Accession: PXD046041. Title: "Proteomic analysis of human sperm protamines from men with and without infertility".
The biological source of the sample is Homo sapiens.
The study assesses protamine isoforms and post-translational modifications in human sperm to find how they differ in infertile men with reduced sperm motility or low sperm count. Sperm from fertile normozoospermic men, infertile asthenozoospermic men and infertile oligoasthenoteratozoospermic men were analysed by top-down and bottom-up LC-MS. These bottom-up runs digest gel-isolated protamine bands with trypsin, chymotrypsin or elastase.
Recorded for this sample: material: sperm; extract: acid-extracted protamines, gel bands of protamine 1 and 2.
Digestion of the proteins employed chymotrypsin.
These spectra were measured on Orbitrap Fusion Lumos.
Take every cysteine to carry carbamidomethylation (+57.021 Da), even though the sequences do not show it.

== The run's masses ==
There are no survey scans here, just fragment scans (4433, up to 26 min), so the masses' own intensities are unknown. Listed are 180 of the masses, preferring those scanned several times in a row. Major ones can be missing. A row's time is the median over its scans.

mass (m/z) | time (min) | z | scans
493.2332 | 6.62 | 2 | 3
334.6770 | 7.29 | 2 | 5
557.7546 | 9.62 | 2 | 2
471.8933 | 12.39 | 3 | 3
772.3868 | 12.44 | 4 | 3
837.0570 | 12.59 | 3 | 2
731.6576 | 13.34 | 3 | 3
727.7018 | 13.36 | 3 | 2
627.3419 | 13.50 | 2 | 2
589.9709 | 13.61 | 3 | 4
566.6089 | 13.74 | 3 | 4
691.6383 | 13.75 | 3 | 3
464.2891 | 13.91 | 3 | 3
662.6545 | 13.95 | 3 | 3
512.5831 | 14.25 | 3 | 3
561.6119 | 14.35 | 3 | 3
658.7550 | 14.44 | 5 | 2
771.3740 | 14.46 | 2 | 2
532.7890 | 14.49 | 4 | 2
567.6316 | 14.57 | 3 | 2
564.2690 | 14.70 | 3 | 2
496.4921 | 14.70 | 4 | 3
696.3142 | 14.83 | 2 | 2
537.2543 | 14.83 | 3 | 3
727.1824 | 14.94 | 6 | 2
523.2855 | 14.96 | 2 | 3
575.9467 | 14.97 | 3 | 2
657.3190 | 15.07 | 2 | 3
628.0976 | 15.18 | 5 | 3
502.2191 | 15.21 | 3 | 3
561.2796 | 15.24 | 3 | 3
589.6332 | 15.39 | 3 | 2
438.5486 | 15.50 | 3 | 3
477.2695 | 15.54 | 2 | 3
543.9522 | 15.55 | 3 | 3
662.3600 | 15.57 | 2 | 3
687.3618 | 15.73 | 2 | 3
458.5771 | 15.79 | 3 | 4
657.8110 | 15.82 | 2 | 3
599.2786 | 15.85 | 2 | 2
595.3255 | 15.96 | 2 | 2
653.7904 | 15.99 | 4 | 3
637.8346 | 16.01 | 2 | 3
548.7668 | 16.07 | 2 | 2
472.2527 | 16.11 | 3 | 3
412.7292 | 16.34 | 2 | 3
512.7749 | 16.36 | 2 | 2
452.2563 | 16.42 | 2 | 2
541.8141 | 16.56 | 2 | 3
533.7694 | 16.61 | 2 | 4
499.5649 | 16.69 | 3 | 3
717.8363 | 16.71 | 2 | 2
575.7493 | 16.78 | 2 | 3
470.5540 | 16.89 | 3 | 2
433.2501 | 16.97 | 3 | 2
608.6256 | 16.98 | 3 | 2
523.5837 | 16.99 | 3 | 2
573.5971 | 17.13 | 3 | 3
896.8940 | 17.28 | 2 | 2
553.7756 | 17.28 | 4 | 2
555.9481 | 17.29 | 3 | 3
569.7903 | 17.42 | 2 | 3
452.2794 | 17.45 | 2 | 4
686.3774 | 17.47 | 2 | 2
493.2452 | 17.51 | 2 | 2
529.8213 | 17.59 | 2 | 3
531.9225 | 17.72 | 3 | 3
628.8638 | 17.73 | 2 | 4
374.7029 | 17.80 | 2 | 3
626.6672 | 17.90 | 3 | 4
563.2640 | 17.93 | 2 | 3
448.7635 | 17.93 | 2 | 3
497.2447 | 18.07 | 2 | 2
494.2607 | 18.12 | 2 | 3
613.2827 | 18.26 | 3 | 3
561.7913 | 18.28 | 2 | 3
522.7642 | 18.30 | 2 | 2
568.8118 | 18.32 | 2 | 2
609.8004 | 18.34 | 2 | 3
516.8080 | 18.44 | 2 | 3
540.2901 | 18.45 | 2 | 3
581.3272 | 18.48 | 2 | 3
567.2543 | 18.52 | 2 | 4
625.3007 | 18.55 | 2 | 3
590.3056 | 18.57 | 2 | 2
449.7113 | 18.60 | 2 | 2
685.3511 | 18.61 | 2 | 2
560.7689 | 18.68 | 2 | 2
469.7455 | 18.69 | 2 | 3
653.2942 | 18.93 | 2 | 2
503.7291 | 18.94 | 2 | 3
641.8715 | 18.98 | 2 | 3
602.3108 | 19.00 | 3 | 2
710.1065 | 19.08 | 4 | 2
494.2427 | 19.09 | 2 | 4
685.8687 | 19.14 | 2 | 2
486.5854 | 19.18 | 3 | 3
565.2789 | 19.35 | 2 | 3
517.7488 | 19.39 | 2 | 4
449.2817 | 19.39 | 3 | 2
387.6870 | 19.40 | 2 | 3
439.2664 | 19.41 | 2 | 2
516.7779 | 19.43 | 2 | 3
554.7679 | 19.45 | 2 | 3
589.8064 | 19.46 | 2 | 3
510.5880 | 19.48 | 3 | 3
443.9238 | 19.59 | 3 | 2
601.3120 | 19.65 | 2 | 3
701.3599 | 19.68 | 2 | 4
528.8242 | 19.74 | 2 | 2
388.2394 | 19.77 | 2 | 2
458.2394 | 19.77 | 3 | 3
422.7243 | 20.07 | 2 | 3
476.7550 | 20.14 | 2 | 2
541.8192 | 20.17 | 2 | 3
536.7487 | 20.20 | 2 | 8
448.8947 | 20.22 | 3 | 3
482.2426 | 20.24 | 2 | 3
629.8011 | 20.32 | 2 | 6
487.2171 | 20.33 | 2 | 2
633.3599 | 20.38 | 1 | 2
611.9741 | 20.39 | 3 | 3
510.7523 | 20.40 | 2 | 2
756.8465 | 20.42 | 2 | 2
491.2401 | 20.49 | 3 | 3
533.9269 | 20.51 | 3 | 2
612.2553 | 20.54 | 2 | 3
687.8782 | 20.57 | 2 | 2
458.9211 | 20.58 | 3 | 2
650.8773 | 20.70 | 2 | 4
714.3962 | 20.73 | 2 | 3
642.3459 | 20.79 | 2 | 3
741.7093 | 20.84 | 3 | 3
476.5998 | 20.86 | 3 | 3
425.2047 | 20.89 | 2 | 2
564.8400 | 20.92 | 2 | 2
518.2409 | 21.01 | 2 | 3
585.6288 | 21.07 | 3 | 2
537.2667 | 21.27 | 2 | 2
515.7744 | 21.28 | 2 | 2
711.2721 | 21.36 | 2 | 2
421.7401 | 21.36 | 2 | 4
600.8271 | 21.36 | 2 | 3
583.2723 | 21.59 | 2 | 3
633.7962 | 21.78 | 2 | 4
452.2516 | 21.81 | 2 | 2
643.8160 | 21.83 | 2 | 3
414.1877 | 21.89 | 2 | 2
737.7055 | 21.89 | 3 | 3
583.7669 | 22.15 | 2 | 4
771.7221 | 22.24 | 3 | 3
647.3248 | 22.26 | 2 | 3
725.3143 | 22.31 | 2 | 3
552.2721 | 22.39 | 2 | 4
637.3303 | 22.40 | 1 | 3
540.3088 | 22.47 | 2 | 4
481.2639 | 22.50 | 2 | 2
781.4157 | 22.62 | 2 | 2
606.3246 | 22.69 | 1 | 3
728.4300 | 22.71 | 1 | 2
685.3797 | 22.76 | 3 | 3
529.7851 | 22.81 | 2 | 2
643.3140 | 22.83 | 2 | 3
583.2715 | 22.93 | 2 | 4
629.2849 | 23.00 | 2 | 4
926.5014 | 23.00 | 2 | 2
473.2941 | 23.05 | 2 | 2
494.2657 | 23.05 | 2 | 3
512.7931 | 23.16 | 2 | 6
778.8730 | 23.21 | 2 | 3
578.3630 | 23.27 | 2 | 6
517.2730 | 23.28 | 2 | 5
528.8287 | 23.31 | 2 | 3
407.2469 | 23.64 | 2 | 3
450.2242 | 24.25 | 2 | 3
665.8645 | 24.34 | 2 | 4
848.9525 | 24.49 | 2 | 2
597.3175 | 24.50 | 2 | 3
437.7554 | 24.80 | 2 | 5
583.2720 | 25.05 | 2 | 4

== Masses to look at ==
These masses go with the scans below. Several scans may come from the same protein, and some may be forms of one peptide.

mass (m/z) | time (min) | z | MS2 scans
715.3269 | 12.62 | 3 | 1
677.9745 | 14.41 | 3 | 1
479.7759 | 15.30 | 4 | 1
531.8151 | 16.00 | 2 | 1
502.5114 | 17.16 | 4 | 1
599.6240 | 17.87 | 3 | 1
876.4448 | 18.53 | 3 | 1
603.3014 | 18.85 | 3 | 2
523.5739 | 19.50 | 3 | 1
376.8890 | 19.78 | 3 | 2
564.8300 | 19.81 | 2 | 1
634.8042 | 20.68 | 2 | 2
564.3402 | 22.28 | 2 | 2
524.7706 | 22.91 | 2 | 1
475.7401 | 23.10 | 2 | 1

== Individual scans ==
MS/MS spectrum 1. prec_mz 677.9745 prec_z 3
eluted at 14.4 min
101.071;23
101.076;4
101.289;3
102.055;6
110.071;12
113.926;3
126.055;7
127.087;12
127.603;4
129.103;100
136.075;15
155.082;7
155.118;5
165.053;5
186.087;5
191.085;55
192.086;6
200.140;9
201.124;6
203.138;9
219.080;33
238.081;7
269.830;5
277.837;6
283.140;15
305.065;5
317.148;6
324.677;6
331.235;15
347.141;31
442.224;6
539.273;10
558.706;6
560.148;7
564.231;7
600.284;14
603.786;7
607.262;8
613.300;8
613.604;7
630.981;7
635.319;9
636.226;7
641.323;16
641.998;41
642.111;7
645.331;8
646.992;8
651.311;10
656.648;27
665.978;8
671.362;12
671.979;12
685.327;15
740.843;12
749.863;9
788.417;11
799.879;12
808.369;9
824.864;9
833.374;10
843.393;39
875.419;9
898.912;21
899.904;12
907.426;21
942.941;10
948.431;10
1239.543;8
Ions assigned:
y2 +AL	203.138
y3 +K	331.235
y11 2+	539.273
y13 2+ +YE	685.327
y15 2+ +TQ	799.879
y16 2+ +S	843.393
y17 2+ +Q	907.426
y18 2+ +A	942.941
b2 +M(ox)A	219.080
b3 +Q	347.141
y14-NH3 2+	740.843
y17-NH3 2+	898.912
b2-CH4SO	155.082
b3-CH4SO	283.140
a2	191.085
p-CH4SO 3+	656.648
p-H2O 3+	671.979
int. QST	317.148
immonium Q	101.071
immonium E	102.055
immonium Y	136.075
Rank 1: M(ox)AQSTQYEKCGGGQ(deam)SAKAL
Chance of being right: 85%
Competing matches: something else (15%)
From: A-kinase anchor protein 4 (AKAP4, Q5JQC9)

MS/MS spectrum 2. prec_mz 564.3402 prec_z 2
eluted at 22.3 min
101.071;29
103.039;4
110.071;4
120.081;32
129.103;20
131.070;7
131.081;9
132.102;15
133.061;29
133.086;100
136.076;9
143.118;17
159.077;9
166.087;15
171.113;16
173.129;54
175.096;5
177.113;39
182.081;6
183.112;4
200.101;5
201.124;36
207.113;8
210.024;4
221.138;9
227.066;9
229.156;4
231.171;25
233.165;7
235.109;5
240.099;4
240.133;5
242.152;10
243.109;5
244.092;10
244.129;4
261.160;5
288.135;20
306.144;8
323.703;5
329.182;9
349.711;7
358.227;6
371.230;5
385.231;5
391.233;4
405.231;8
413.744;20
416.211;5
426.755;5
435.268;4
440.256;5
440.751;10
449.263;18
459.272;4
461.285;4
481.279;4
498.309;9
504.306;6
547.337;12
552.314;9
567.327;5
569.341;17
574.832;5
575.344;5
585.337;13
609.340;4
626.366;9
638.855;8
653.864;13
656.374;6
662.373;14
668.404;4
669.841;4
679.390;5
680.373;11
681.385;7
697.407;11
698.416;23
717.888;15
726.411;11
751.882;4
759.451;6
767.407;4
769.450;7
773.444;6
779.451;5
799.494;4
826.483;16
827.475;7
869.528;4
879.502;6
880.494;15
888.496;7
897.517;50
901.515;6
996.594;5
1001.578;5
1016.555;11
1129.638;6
Ions assigned:
y1 +L	132.102
y2 +V	231.171
b2 +SL	201.124
b3 +Q	329.182
b5 +KQ	585.337
b6 +L	698.416
b6 2+	349.711
b7 +Q	826.483
b7 2+	413.744
b8 +A	897.517
b8 2+	449.263
b9 +V	996.594
b2-H2O	183.112
b4-NH3	440.256
b5-H2O	567.327
b7-NH3 2+	405.231
b8-H2O	879.502
b8-NH3	880.494
b8-NH3 2+	440.751
a2	173.129
a8	869.528
immonium Q	101.071
Rank 1: SLQKQLQAVL
Chance of being right: 99%
Competing matches: none close
From: A-kinase anchor protein 4 (AKAP4, Q5JQC9)

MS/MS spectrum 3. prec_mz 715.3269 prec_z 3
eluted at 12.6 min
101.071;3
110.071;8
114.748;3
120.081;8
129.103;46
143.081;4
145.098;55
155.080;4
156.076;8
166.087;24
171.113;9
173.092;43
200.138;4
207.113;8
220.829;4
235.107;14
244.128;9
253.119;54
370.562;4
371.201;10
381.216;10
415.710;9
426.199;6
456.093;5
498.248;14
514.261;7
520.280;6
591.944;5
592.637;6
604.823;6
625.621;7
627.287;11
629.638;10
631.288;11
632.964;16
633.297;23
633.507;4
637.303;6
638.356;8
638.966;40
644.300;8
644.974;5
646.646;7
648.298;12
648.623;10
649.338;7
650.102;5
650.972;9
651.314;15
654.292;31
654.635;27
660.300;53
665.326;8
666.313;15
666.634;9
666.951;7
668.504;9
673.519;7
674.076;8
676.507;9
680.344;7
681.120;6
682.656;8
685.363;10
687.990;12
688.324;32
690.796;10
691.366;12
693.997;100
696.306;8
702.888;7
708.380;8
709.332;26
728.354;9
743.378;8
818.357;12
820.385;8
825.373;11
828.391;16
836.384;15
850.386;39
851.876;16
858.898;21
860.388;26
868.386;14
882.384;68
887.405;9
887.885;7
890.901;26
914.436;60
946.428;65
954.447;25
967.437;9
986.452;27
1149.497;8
Ions assigned:
y1 +F	166.087
y2 +S	253.119
y3 +K	381.216
y9 2+	498.248
y11 2+ +EE	627.287
y18 2+	986.452
b2 +TA	173.092
b3 +A	244.128
b11	1149.497
b16 2+	818.357
b17 2+ +Q	882.384
b18 2+ +K	946.428
y2-H2O	235.107
y18-CH4SO 2+	954.447
b2-H2O	155.080
a2	145.098
p-CH4SO 3+	693.997
p-H2O 3+	709.332
int. GGQK	371.201
immonium Q	101.071
immonium F	120.081
Rank 1: TAAEM(ox)RGTGEESREGGQKSF
Chance of being right: 90%
Competing matches: none close
From: A-kinase anchor protein 4 (AKAP4, Q5JQC9)

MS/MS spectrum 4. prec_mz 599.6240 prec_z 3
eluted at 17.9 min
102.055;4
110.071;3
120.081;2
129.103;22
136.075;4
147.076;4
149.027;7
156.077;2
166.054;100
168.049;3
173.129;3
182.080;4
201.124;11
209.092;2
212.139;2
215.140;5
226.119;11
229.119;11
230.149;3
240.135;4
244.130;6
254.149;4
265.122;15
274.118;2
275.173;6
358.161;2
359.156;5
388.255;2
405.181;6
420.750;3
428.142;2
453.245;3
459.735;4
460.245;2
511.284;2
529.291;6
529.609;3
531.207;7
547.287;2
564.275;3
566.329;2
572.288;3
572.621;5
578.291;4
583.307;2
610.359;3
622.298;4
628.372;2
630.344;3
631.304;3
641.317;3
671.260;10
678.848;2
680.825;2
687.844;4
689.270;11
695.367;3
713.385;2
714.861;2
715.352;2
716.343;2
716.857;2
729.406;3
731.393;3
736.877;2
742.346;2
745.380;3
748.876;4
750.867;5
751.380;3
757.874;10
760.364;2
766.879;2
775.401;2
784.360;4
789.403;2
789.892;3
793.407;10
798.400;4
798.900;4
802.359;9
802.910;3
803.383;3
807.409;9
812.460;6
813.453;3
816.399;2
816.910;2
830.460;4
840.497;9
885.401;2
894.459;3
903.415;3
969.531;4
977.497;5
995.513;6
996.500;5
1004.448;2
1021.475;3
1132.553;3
Ions assigned:
y1 +M(ox)	166.054
y2 +V	265.122
y7	793.407
y8 +T	894.459
y9 +T	995.513
b2 +DK	244.130
b3 +D	359.156
b5 +GD	531.207
b7 +GT	689.270
b8 +I	802.359
b9 +T	903.415
b10 +T	1004.448
b11 +K	1132.553
b12 2+ +E	631.304
b13 2+ +L	687.844
b14 2+ +G	716.343
b15 2+ +T	766.879
b16 2+ +V	816.399
y2-CH4SO	201.124
y4-H2O	405.181
y7-H2O	775.401
y8-CH4SO	830.460
y9-H2O	977.497
b2-H2O	226.119
b7-H2O	671.260
b8-H2O	784.360
b9-H2O	885.401
b12-H2O 2+	622.298
b13-H2O 2+	678.848
b15-H2O 2+	757.874
b16-H2O 2+	807.409
p-CH4SO 3+	578.291
int. TK-H2O	212.139
int. TI	215.140
int. TK	230.149
int. TTKE	460.245
immonium E	102.055
Rank 1: DKDGDGTITTKELGTVM(ox)
Chance of being right: 98%
Competing matches: none close
From: Calmodulin-1 (CALM1, P0DP23)

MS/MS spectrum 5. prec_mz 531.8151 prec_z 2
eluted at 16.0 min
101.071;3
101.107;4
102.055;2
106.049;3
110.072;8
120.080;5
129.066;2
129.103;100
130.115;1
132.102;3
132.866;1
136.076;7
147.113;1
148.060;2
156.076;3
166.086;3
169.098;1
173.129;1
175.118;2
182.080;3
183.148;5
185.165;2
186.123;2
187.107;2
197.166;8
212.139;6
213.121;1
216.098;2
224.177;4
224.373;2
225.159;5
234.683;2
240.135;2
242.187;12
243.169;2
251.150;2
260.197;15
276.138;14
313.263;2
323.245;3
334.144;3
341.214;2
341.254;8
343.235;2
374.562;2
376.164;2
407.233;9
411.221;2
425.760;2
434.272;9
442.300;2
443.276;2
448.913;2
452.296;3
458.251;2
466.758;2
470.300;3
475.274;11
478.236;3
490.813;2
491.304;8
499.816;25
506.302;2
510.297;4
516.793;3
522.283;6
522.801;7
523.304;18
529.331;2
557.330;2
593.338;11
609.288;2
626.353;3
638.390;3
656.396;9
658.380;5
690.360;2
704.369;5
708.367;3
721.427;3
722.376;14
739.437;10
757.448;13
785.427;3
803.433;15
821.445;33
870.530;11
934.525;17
Ions assigned:
y1 +L	132.102
y2 +K	260.197
y3 +M(ox)	407.233
y4 +V	506.302
y5 +S	593.338
y6 +E	722.376
y7 +V	821.445
y7 2+	411.221
y8 +L	934.525
b2 +KL	242.187
b3 +V	341.254
b4 +E	470.300
b5 +S	557.330
b6 +V	656.396
b7 +M(ox)	803.433
y2-NH3	243.169
y3-CH4SO	343.235
y6-CH4SO	658.380
y6-H2O	704.369
y7-CH4SO	757.448
y8-CH4SO	870.530
b2-H2O	224.177
b2-NH3	225.159
b3-H2O	323.245
b6-H2O	638.390
b7-CH4SO	739.437
b7-H2O	785.427
a1	101.107
a3	313.263
a4	442.300
a5	529.331
p-CH4SO 2+	499.816
p-NH3 2+	523.304
int. SVM(ox)	334.144
immonium E	102.055
Rank 1: KLVESVM(ox)KL
Chance of being right: 99%
Competing matches: none close
From: A-kinase anchor protein 4 (AKAP4, Q5JQC9)

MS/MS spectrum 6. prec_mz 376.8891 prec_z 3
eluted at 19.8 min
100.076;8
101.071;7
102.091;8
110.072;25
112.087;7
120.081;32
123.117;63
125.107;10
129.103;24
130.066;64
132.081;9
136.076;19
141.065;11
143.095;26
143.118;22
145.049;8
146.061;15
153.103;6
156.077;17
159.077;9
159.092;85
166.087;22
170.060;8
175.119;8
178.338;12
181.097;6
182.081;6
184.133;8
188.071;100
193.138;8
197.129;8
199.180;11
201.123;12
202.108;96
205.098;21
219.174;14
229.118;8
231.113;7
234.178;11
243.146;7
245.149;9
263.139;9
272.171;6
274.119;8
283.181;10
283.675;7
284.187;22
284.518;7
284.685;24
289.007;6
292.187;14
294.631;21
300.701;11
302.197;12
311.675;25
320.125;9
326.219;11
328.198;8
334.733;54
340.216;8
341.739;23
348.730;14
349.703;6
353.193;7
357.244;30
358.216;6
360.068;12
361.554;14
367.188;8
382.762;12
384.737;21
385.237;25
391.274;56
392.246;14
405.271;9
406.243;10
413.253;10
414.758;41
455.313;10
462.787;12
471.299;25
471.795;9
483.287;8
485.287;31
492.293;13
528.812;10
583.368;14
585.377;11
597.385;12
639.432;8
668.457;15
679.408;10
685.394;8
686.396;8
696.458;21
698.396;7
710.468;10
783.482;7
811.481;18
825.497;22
Ions assigned:
y1 +W	205.098
y2 +D	320.125
b4	455.313
b5 +Q	583.368
b5 2+	292.187
b6 +L	696.458
b6 2+	348.730
b7 2+ +L	405.271
b8 2+ +D	462.787
b2-H2O	153.103
b5-H2O 2+	283.181
b5-NH3 2+	283.675
b6-NH3 2+	340.216
a2	143.118
a6	668.457
immonium Q	101.071
immonium R-NH3	112.087
immonium W	159.092
Rank 1: VARKQLLDW
Chance of being right: 90%
Competing matches: none close
From: A-kinase anchor protein 4 (AKAP4, Q5JQC9)

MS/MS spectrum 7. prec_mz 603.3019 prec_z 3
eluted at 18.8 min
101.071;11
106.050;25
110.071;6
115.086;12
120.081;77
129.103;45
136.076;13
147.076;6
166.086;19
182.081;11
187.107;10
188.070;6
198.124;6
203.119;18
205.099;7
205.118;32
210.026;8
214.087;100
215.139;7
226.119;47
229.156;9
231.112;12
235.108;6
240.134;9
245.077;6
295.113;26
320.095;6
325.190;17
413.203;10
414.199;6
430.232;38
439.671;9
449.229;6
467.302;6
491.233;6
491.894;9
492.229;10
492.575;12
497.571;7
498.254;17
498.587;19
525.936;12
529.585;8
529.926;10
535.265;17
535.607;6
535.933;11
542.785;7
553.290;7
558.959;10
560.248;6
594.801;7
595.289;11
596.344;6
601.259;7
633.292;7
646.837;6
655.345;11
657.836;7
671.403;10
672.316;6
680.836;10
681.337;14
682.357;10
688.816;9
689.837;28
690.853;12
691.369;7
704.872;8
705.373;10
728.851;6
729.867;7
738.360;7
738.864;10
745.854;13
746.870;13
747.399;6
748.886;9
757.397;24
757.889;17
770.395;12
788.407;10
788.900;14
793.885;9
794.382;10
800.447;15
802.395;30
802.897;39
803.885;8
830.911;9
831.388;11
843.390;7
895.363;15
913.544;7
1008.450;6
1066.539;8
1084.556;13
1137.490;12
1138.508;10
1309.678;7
Ions assigned:
y1 +S	106.050
y2 +V	205.118
y4 +PQ	430.232
y6 +KL	671.403
y7 +E	800.447
y8 +L	913.544
y14 2+	757.397
y15 2+ +M(ox)	830.911
b2 +FM(ox)	295.113
b8	895.363
b9 +L	1008.450
b10 +E	1137.490
b11 2+ +K	633.292
b12 2+ +L	689.837
b13 2+ +P	738.360
b14 2+ +Q	802.395
y2-H2O	187.107
y4-NH3	413.203
y14-NH3 2+	748.886
b2-CH4SO	231.112
b8-NH3 2+	439.671
b10-H2O 2+	560.248
b12-H2O 2+	680.836
b12-NH3 2+	681.337
b14-NH3 2+	793.885
int. PQV	325.190
int. DGQL	414.199
immonium Q	101.071
immonium F	120.081
b13 2+ isotope	738.864
b14-NH3 2+ isotope	794.382
b14 2+ isotope	802.897
Rank 1: FM(ox)GDKDGQLEKLPQVS
Chance of being right: 99%
Competing matches: none close
From: A-kinase anchor protein 4 (AKAP4, Q5JQC9)

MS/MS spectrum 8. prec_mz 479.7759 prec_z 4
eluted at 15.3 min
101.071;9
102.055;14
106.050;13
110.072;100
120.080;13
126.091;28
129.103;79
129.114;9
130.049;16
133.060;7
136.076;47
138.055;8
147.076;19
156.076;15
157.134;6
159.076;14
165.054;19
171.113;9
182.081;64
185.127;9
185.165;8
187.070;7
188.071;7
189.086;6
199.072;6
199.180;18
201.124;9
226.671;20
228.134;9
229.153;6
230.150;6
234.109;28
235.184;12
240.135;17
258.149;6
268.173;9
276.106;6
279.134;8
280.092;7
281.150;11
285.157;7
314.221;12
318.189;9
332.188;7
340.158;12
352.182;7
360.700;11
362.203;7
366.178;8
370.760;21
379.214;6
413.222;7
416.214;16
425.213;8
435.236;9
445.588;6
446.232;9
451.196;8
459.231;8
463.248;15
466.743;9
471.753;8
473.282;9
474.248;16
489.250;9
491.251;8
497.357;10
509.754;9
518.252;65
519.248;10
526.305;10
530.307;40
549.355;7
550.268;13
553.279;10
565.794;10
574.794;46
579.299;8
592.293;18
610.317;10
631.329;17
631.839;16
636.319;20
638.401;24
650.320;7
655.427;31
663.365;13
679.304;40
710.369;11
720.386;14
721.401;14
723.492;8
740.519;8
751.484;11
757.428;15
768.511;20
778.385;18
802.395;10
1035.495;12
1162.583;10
Ions assigned:
y1 +Q	147.076
y2 +S	234.109
y3 +K	362.203
y4 +T	463.248
y5 +E	592.293
y6 +K	720.386
y6 2+	360.700
y7 2+ +E	425.213
y9 +GE	1035.495
y9 2+	518.252
y10 2+ +I	574.794
y11 2+ +L	631.329
y13 2+ +SA	710.369
b4	497.357
b6 +SA	655.427
b7 +L	768.511
y1-NH3	130.049
y4-NH3	446.232
y6-NH3 2+	352.182
y7-H2O 2+	416.214
y10-H2O 2+	565.794
b2-NH3	268.173
b6-NH3	638.401
b7-NH3	751.484
a7	740.519
immonium Q	101.071
immonium E	102.055
immonium R	129.114
Rank 1: KRLVSALIGEEKETKSQ
Chance of being right: 99%
Competing matches: none close
From: A-kinase anchor protein 4 (AKAP4, Q5JQC9)

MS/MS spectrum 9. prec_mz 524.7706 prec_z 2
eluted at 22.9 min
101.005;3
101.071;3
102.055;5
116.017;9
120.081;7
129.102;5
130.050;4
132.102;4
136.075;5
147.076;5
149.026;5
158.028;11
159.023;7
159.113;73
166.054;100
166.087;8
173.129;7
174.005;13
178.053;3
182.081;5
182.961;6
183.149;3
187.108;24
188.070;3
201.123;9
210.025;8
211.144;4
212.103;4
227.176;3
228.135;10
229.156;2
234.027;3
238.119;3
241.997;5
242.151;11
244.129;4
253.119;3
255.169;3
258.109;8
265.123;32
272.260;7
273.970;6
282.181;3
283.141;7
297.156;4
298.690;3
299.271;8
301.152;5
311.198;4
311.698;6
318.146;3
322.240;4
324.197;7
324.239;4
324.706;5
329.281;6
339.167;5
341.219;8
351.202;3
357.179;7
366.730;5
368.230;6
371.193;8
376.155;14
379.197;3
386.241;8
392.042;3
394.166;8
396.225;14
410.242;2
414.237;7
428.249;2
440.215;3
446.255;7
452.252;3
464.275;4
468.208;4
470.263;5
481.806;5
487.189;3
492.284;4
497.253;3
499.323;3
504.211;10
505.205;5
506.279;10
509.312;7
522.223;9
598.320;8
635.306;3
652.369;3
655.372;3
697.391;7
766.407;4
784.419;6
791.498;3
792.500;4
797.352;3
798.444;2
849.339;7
Ions assigned:
y1 +M(ox)	166.054
y2 +V	265.123
y3 +E	394.166
y4 +Q	522.223
y5 +L	635.306
b2 +SV	187.108
b3 +G	244.129
b4 +G	301.152
b5 +L	414.237
b7 +LQ	655.372
b8 +E	784.419
y2-CH4SO	201.123
y3-H2O	376.155
y4-H2O	504.211
b4-H2O	283.141
b5-H2O	396.225
b6-H2O	509.312
b8-H2O	766.407
a2	159.113
a5	386.241
int. LL	227.176
int. GGL	228.135
int. LQ	242.151
int. QE	258.109
int. QEV-H2O	339.167
int. GGLL	341.219
int. QEV	357.179
int. LQE	371.193
int. LQEV	470.263
immonium Q	101.071
immonium E	102.055
Rank 1: SVGGLLQEVM(ox)
Chance of being right: 99%
Competing matches: none close
From: A-kinase anchor protein 4 (AKAP4, Q5JQC9)

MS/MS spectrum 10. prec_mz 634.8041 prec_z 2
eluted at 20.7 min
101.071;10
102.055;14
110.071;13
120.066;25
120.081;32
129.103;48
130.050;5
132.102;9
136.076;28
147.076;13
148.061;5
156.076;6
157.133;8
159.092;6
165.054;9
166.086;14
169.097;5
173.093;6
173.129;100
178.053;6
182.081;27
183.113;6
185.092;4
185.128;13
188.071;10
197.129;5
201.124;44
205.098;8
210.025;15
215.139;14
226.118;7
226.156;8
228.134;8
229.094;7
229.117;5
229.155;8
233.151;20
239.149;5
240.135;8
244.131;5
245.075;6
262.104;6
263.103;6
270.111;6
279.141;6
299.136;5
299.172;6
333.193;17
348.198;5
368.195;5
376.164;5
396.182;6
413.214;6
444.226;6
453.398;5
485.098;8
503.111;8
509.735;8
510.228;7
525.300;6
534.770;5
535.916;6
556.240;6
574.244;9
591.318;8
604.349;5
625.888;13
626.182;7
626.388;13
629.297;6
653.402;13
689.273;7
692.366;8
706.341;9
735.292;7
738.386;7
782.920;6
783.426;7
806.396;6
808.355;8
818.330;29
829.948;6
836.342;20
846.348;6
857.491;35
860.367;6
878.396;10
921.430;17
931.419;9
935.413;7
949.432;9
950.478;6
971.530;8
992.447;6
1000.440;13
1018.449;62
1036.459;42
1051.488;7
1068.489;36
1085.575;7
Ions assigned:
y1 +T	120.066
y2 +I	233.151
y8	806.396
y9 +D	921.430
y10 +F	1068.489
b2 +SL	201.124
b3 +F	348.198
b5 +DK	591.318
b6 +D	706.341
b8 +GD	878.396
b9 +G	935.413
b10 +T	1036.459
y1-H2O	102.055
y2-H2O	215.139
b2-H2O	183.113
b8-H2O	860.367
b10-H2O	1018.449
b10-H2O 2+	509.735
b10-NH3 2+	510.228
a2	173.129
immonium F	120.081
Rank 1: SLFDKDGDGTIT
Chance of being right: 99%
Competing matches: none close
From: Calmodulin-1 (CALM1, P0DP23)

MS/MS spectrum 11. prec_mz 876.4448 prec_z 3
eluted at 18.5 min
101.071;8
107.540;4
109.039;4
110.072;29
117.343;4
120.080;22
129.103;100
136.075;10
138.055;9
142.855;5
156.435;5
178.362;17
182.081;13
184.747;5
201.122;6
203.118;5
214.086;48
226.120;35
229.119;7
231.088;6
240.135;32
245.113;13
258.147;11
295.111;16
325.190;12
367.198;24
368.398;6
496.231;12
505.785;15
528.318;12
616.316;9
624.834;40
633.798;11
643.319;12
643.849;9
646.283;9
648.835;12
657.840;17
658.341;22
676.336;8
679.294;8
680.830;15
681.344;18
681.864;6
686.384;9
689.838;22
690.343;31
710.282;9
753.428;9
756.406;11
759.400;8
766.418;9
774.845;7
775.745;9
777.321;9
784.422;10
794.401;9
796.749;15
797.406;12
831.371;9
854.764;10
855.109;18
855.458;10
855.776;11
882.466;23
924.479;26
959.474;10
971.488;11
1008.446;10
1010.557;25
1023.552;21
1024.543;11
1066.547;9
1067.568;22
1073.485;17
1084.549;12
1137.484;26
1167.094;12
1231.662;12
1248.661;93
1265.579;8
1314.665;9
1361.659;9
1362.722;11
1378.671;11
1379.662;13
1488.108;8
Ions assigned:
y1 +Y	182.081
y3 +KG	367.198
y7	766.418
y9 +SA	924.479
y10 +V	1023.552
y12 +PQ	1248.661
y12 2+	624.834
b2 +FM(ox)	295.111
b6	710.282
b9 +GQL	1008.446
b10 +E	1137.484
b11 +K	1265.579
b12 +L	1378.671
b12 2+	689.838
y12-NH3 2+	616.316
b6-CH4SO	646.283
b10-CH4SO	1073.485
b12-CH4SO	1314.665
b12-H2O 2+	680.830
int. VSA-H2O	240.135
int. VSA	258.147
immonium Q	101.071
immonium F	120.080
immonium Y	136.075
b12 2+ isotope	690.343
Rank 1: FM(ox)GDKDGQLEKLPQVSAKAAEKGY selected as M+1
Chance of being right: 99%
Competing matches: none close
From: A-kinase anchor protein 4 (AKAP4, Q5JQC9)

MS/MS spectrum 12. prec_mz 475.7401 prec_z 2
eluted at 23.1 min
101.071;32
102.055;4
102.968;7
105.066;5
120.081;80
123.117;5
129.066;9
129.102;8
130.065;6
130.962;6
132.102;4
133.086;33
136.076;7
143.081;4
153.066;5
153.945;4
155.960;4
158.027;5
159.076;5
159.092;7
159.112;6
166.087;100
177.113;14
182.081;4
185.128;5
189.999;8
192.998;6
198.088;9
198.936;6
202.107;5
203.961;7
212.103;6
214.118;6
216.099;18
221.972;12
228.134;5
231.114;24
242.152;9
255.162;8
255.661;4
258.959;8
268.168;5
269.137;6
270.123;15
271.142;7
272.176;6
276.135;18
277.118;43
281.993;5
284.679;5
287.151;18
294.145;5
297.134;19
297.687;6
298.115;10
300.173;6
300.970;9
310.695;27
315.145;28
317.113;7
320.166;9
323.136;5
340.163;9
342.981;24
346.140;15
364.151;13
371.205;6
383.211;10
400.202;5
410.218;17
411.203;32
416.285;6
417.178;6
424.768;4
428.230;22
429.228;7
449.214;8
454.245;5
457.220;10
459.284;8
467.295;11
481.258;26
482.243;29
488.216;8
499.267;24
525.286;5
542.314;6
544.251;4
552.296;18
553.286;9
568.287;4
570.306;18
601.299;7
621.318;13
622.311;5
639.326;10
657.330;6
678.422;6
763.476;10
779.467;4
Ions assigned:
y1 +F	166.087
y2 +Q	294.145
b2 +QW	315.145
b3 +I	428.230
b4 +A	499.267
b5 +A	570.306
b6 +S	657.330
y2-H2O	276.135
y2-NH3	277.118
y3-NH3	364.151
b2-H2O	297.134
b3-H2O	410.218
b3-NH3	411.203
b4-H2O	481.258
b4-NH3	482.243
b5-H2O	552.296
b6-H2O	639.326
a1	101.071
a2	287.151
a5	542.314
int. AA	143.081
int. AS	159.076
int. IA	185.128
int. SQ-H2O	198.088
int. SQ	216.099
int. WI-CO	272.176
int. WI	300.173
int. WIA	371.205
immonium F	120.081
immonium W	159.092
Rank 1: QWIAASQF
Chance of being right: 99%
Competing matches: none close
From: A-kinase anchor protein 4 (AKAP4, Q5JQC9)

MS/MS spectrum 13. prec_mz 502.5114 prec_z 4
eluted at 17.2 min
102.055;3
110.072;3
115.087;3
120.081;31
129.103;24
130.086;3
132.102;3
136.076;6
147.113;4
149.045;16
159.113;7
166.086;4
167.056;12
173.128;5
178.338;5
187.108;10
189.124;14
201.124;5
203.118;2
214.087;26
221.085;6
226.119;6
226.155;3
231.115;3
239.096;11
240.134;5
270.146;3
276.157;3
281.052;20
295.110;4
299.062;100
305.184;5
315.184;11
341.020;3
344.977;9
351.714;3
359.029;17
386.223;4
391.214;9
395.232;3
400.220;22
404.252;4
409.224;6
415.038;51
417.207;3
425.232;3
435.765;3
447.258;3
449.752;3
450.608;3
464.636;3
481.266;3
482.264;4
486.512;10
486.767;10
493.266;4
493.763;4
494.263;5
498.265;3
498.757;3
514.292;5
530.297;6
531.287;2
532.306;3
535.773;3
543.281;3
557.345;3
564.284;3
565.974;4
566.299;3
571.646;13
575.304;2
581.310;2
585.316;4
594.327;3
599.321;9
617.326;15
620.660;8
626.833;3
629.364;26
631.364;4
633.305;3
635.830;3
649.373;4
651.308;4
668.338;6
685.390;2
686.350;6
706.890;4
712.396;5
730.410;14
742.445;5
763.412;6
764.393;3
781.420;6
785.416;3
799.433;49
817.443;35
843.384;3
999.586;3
Against scan 7, this peptide measures about 199.13 Da heavier. Shared peaks include that scan's b2 and b11 2+. Shifted by that mass: that scan's y1 to 305.184 (y3 here), y2 to 404.252 (y4 here), y4 to 629.364 (y6 here), y7 to 999.586 (y9 here).
Ions assigned:
y1 +K	147.113
y3 +SA	305.184
y4 +V	404.252
y5 +Q	532.306
y6 +P	629.364
y6 2+	315.184
y7 +L	742.445
y9 +EK	999.586
y12 2+ +GQL	649.373
y13 2+ +D	706.890
y14 3+ +K	514.292
y16 3+ +GD	571.646
y17 3+ +M(ox)	620.660
b2 +FM(ox)	295.110
b11 2+	633.305
y1-H2O	129.103
y1-NH3	130.086
y2-NH3	201.124
p-CH4SO 4+	486.512
immonium E	102.055
immonium F	120.081
p-CH4SO 4+ isotope	486.767
Rank 1: FM(ox)GDKDGQLEKLPQVSAK
Chance of being right: 99%
Competing matches: none close
From: A-kinase anchor protein 4 (AKAP4, Q5JQC9)

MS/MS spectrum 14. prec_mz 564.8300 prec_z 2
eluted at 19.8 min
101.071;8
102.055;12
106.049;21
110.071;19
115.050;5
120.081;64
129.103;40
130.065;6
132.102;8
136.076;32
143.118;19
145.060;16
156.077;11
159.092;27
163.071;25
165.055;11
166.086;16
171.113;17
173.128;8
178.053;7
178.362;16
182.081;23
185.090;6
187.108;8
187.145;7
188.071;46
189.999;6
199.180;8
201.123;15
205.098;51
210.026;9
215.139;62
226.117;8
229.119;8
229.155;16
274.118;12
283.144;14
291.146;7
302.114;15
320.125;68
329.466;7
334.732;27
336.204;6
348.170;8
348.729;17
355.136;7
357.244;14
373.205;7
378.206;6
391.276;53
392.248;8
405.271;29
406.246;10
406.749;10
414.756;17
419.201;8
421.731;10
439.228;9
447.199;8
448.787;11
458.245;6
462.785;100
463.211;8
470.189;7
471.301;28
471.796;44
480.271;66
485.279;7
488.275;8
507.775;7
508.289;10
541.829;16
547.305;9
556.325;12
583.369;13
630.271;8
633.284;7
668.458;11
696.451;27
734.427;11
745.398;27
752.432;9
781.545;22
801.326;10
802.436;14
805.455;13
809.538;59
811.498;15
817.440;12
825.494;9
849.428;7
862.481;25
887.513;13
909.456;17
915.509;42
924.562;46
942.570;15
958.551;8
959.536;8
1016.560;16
The same neutral mass as scan 6, in a different charge state and at about the same time. Shared peaks include that scan's b5, b6, b6 2+, b7 2+, b8 2+, y1 and y2.
Ions assigned:
y1 +W	205.098
y2 +D	320.125
y6	802.436
y7 +R	958.551
b2 +VA	171.113
b5 +RKQ	583.369
b6 +L	696.451
b6 2+	348.729
b7 +L	809.538
b7 2+	405.271
b8 +D	924.562
b8 2+	462.785
y2-H2O	302.114
a2	143.118
a6	668.458
a7	781.545
p-NH3 2+	556.325
immonium Q	101.071
immonium W	159.092
Rank 1: VARKQLLDW
Chance of being right: 99%
Competing matches: none close
From: A-kinase anchor protein 4 (AKAP4, Q5JQC9)

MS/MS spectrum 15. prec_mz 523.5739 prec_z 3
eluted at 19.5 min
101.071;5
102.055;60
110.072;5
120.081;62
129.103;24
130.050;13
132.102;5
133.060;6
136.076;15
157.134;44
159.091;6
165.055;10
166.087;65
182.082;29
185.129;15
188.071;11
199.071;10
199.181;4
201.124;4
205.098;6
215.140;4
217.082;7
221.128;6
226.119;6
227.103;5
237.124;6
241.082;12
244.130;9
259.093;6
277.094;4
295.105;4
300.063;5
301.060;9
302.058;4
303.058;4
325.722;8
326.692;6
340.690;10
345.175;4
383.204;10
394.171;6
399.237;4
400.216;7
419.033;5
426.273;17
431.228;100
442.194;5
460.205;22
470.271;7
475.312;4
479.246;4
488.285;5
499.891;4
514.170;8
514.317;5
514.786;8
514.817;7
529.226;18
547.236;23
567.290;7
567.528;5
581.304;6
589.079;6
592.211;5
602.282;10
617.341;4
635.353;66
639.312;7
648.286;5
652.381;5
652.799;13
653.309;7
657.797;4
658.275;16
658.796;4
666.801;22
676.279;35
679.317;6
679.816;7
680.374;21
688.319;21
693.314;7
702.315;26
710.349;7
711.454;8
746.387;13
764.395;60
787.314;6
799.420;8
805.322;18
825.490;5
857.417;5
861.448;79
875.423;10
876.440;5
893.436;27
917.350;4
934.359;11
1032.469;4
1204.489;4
Ions assigned:
y1 +F	166.087
y2 +A	237.124
y5 +IRE	635.353
y6 +E	764.395
y7 +E	893.436
b2 +KD	244.130
b3 +T	345.175
b4 +D	460.205
b5 +S	547.236
b6 +E	676.279
b7 +E	805.322
b8 +E	934.359
b10 2+ +IR	602.282
b11 2+ +E	666.801
b12 2+ +A	702.315
y5-H2O	617.341
y6-H2O	746.387
y7-H2O	875.423
b2-H2O	226.119
b2-NH3	227.103
b4-H2O	442.194
b5-H2O	529.226
b6-H2O	658.275
b7-H2O	787.314
b11-H2O 2+	657.797
b12-H2O 2+	693.314
a6	648.286
int. DT-H2O	199.071
int. DT	217.082
int. EE-H2O	241.082
int. EE	259.093
int. EIR	399.237
int. IREA	470.271
immonium E	102.055
immonium F	120.081
Rank 1: KDTDSEEEIREAF
Chance of being right: 99%
Competing matches: none close
From: Calmodulin-1 (CALM1, P0DP23)

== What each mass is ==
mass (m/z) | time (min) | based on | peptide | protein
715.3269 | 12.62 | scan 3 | TAAEM(ox)RGTGEESREGGQKSF | AKAP4
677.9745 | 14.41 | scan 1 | M(ox)AQSTQYEKCGGGQ(deam)SAKAL | AKAP4
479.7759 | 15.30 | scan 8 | KRLVSALIGEEKETKSQ | AKAP4
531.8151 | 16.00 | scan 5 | KLVESVM(ox)KL | AKAP4
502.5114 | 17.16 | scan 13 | FM(ox)GDKDGQLEKLPQVSAK | AKAP4
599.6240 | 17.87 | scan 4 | DKDGDGTITTKELGTVM(ox) | CALM1
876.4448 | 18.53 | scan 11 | FM(ox)GDKDGQLEKLPQVSAKAAEKGY selected as M+1 | AKAP4
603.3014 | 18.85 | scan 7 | FM(ox)GDKDGQLEKLPQVS | AKAP4
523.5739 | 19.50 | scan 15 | KDTDSEEEIREAF | CALM1
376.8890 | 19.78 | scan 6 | VARKQLLDW | AKAP4
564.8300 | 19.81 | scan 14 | VARKQLLDW | AKAP4
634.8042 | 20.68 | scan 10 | SLFDKDGDGTIT | CALM1
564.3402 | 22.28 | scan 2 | SLQKQLQAVL | AKAP4
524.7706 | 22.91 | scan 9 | SVGGLLQEVM(ox) | AKAP4
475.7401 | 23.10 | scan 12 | QWIAASQF | AKAP4

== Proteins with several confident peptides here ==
- Scans 1, 2, 3, 5, 6, 7, 8, 9, 11, 12, 13 and 14: 11 peptides of A-kinase anchor protein 4 (AKAP4, Q5JQC9). These scans cover residues 282-301, 428-444, 578-596, 699-707, 769-786, 793-826 and 841-849 of its 854 residues.
- Scans 4, 10 and 15: 3 peptides of Calmodulin-1 (CALM1, P0DP23). These scans cover residues 18-37 and 78-90 of its 149 residues.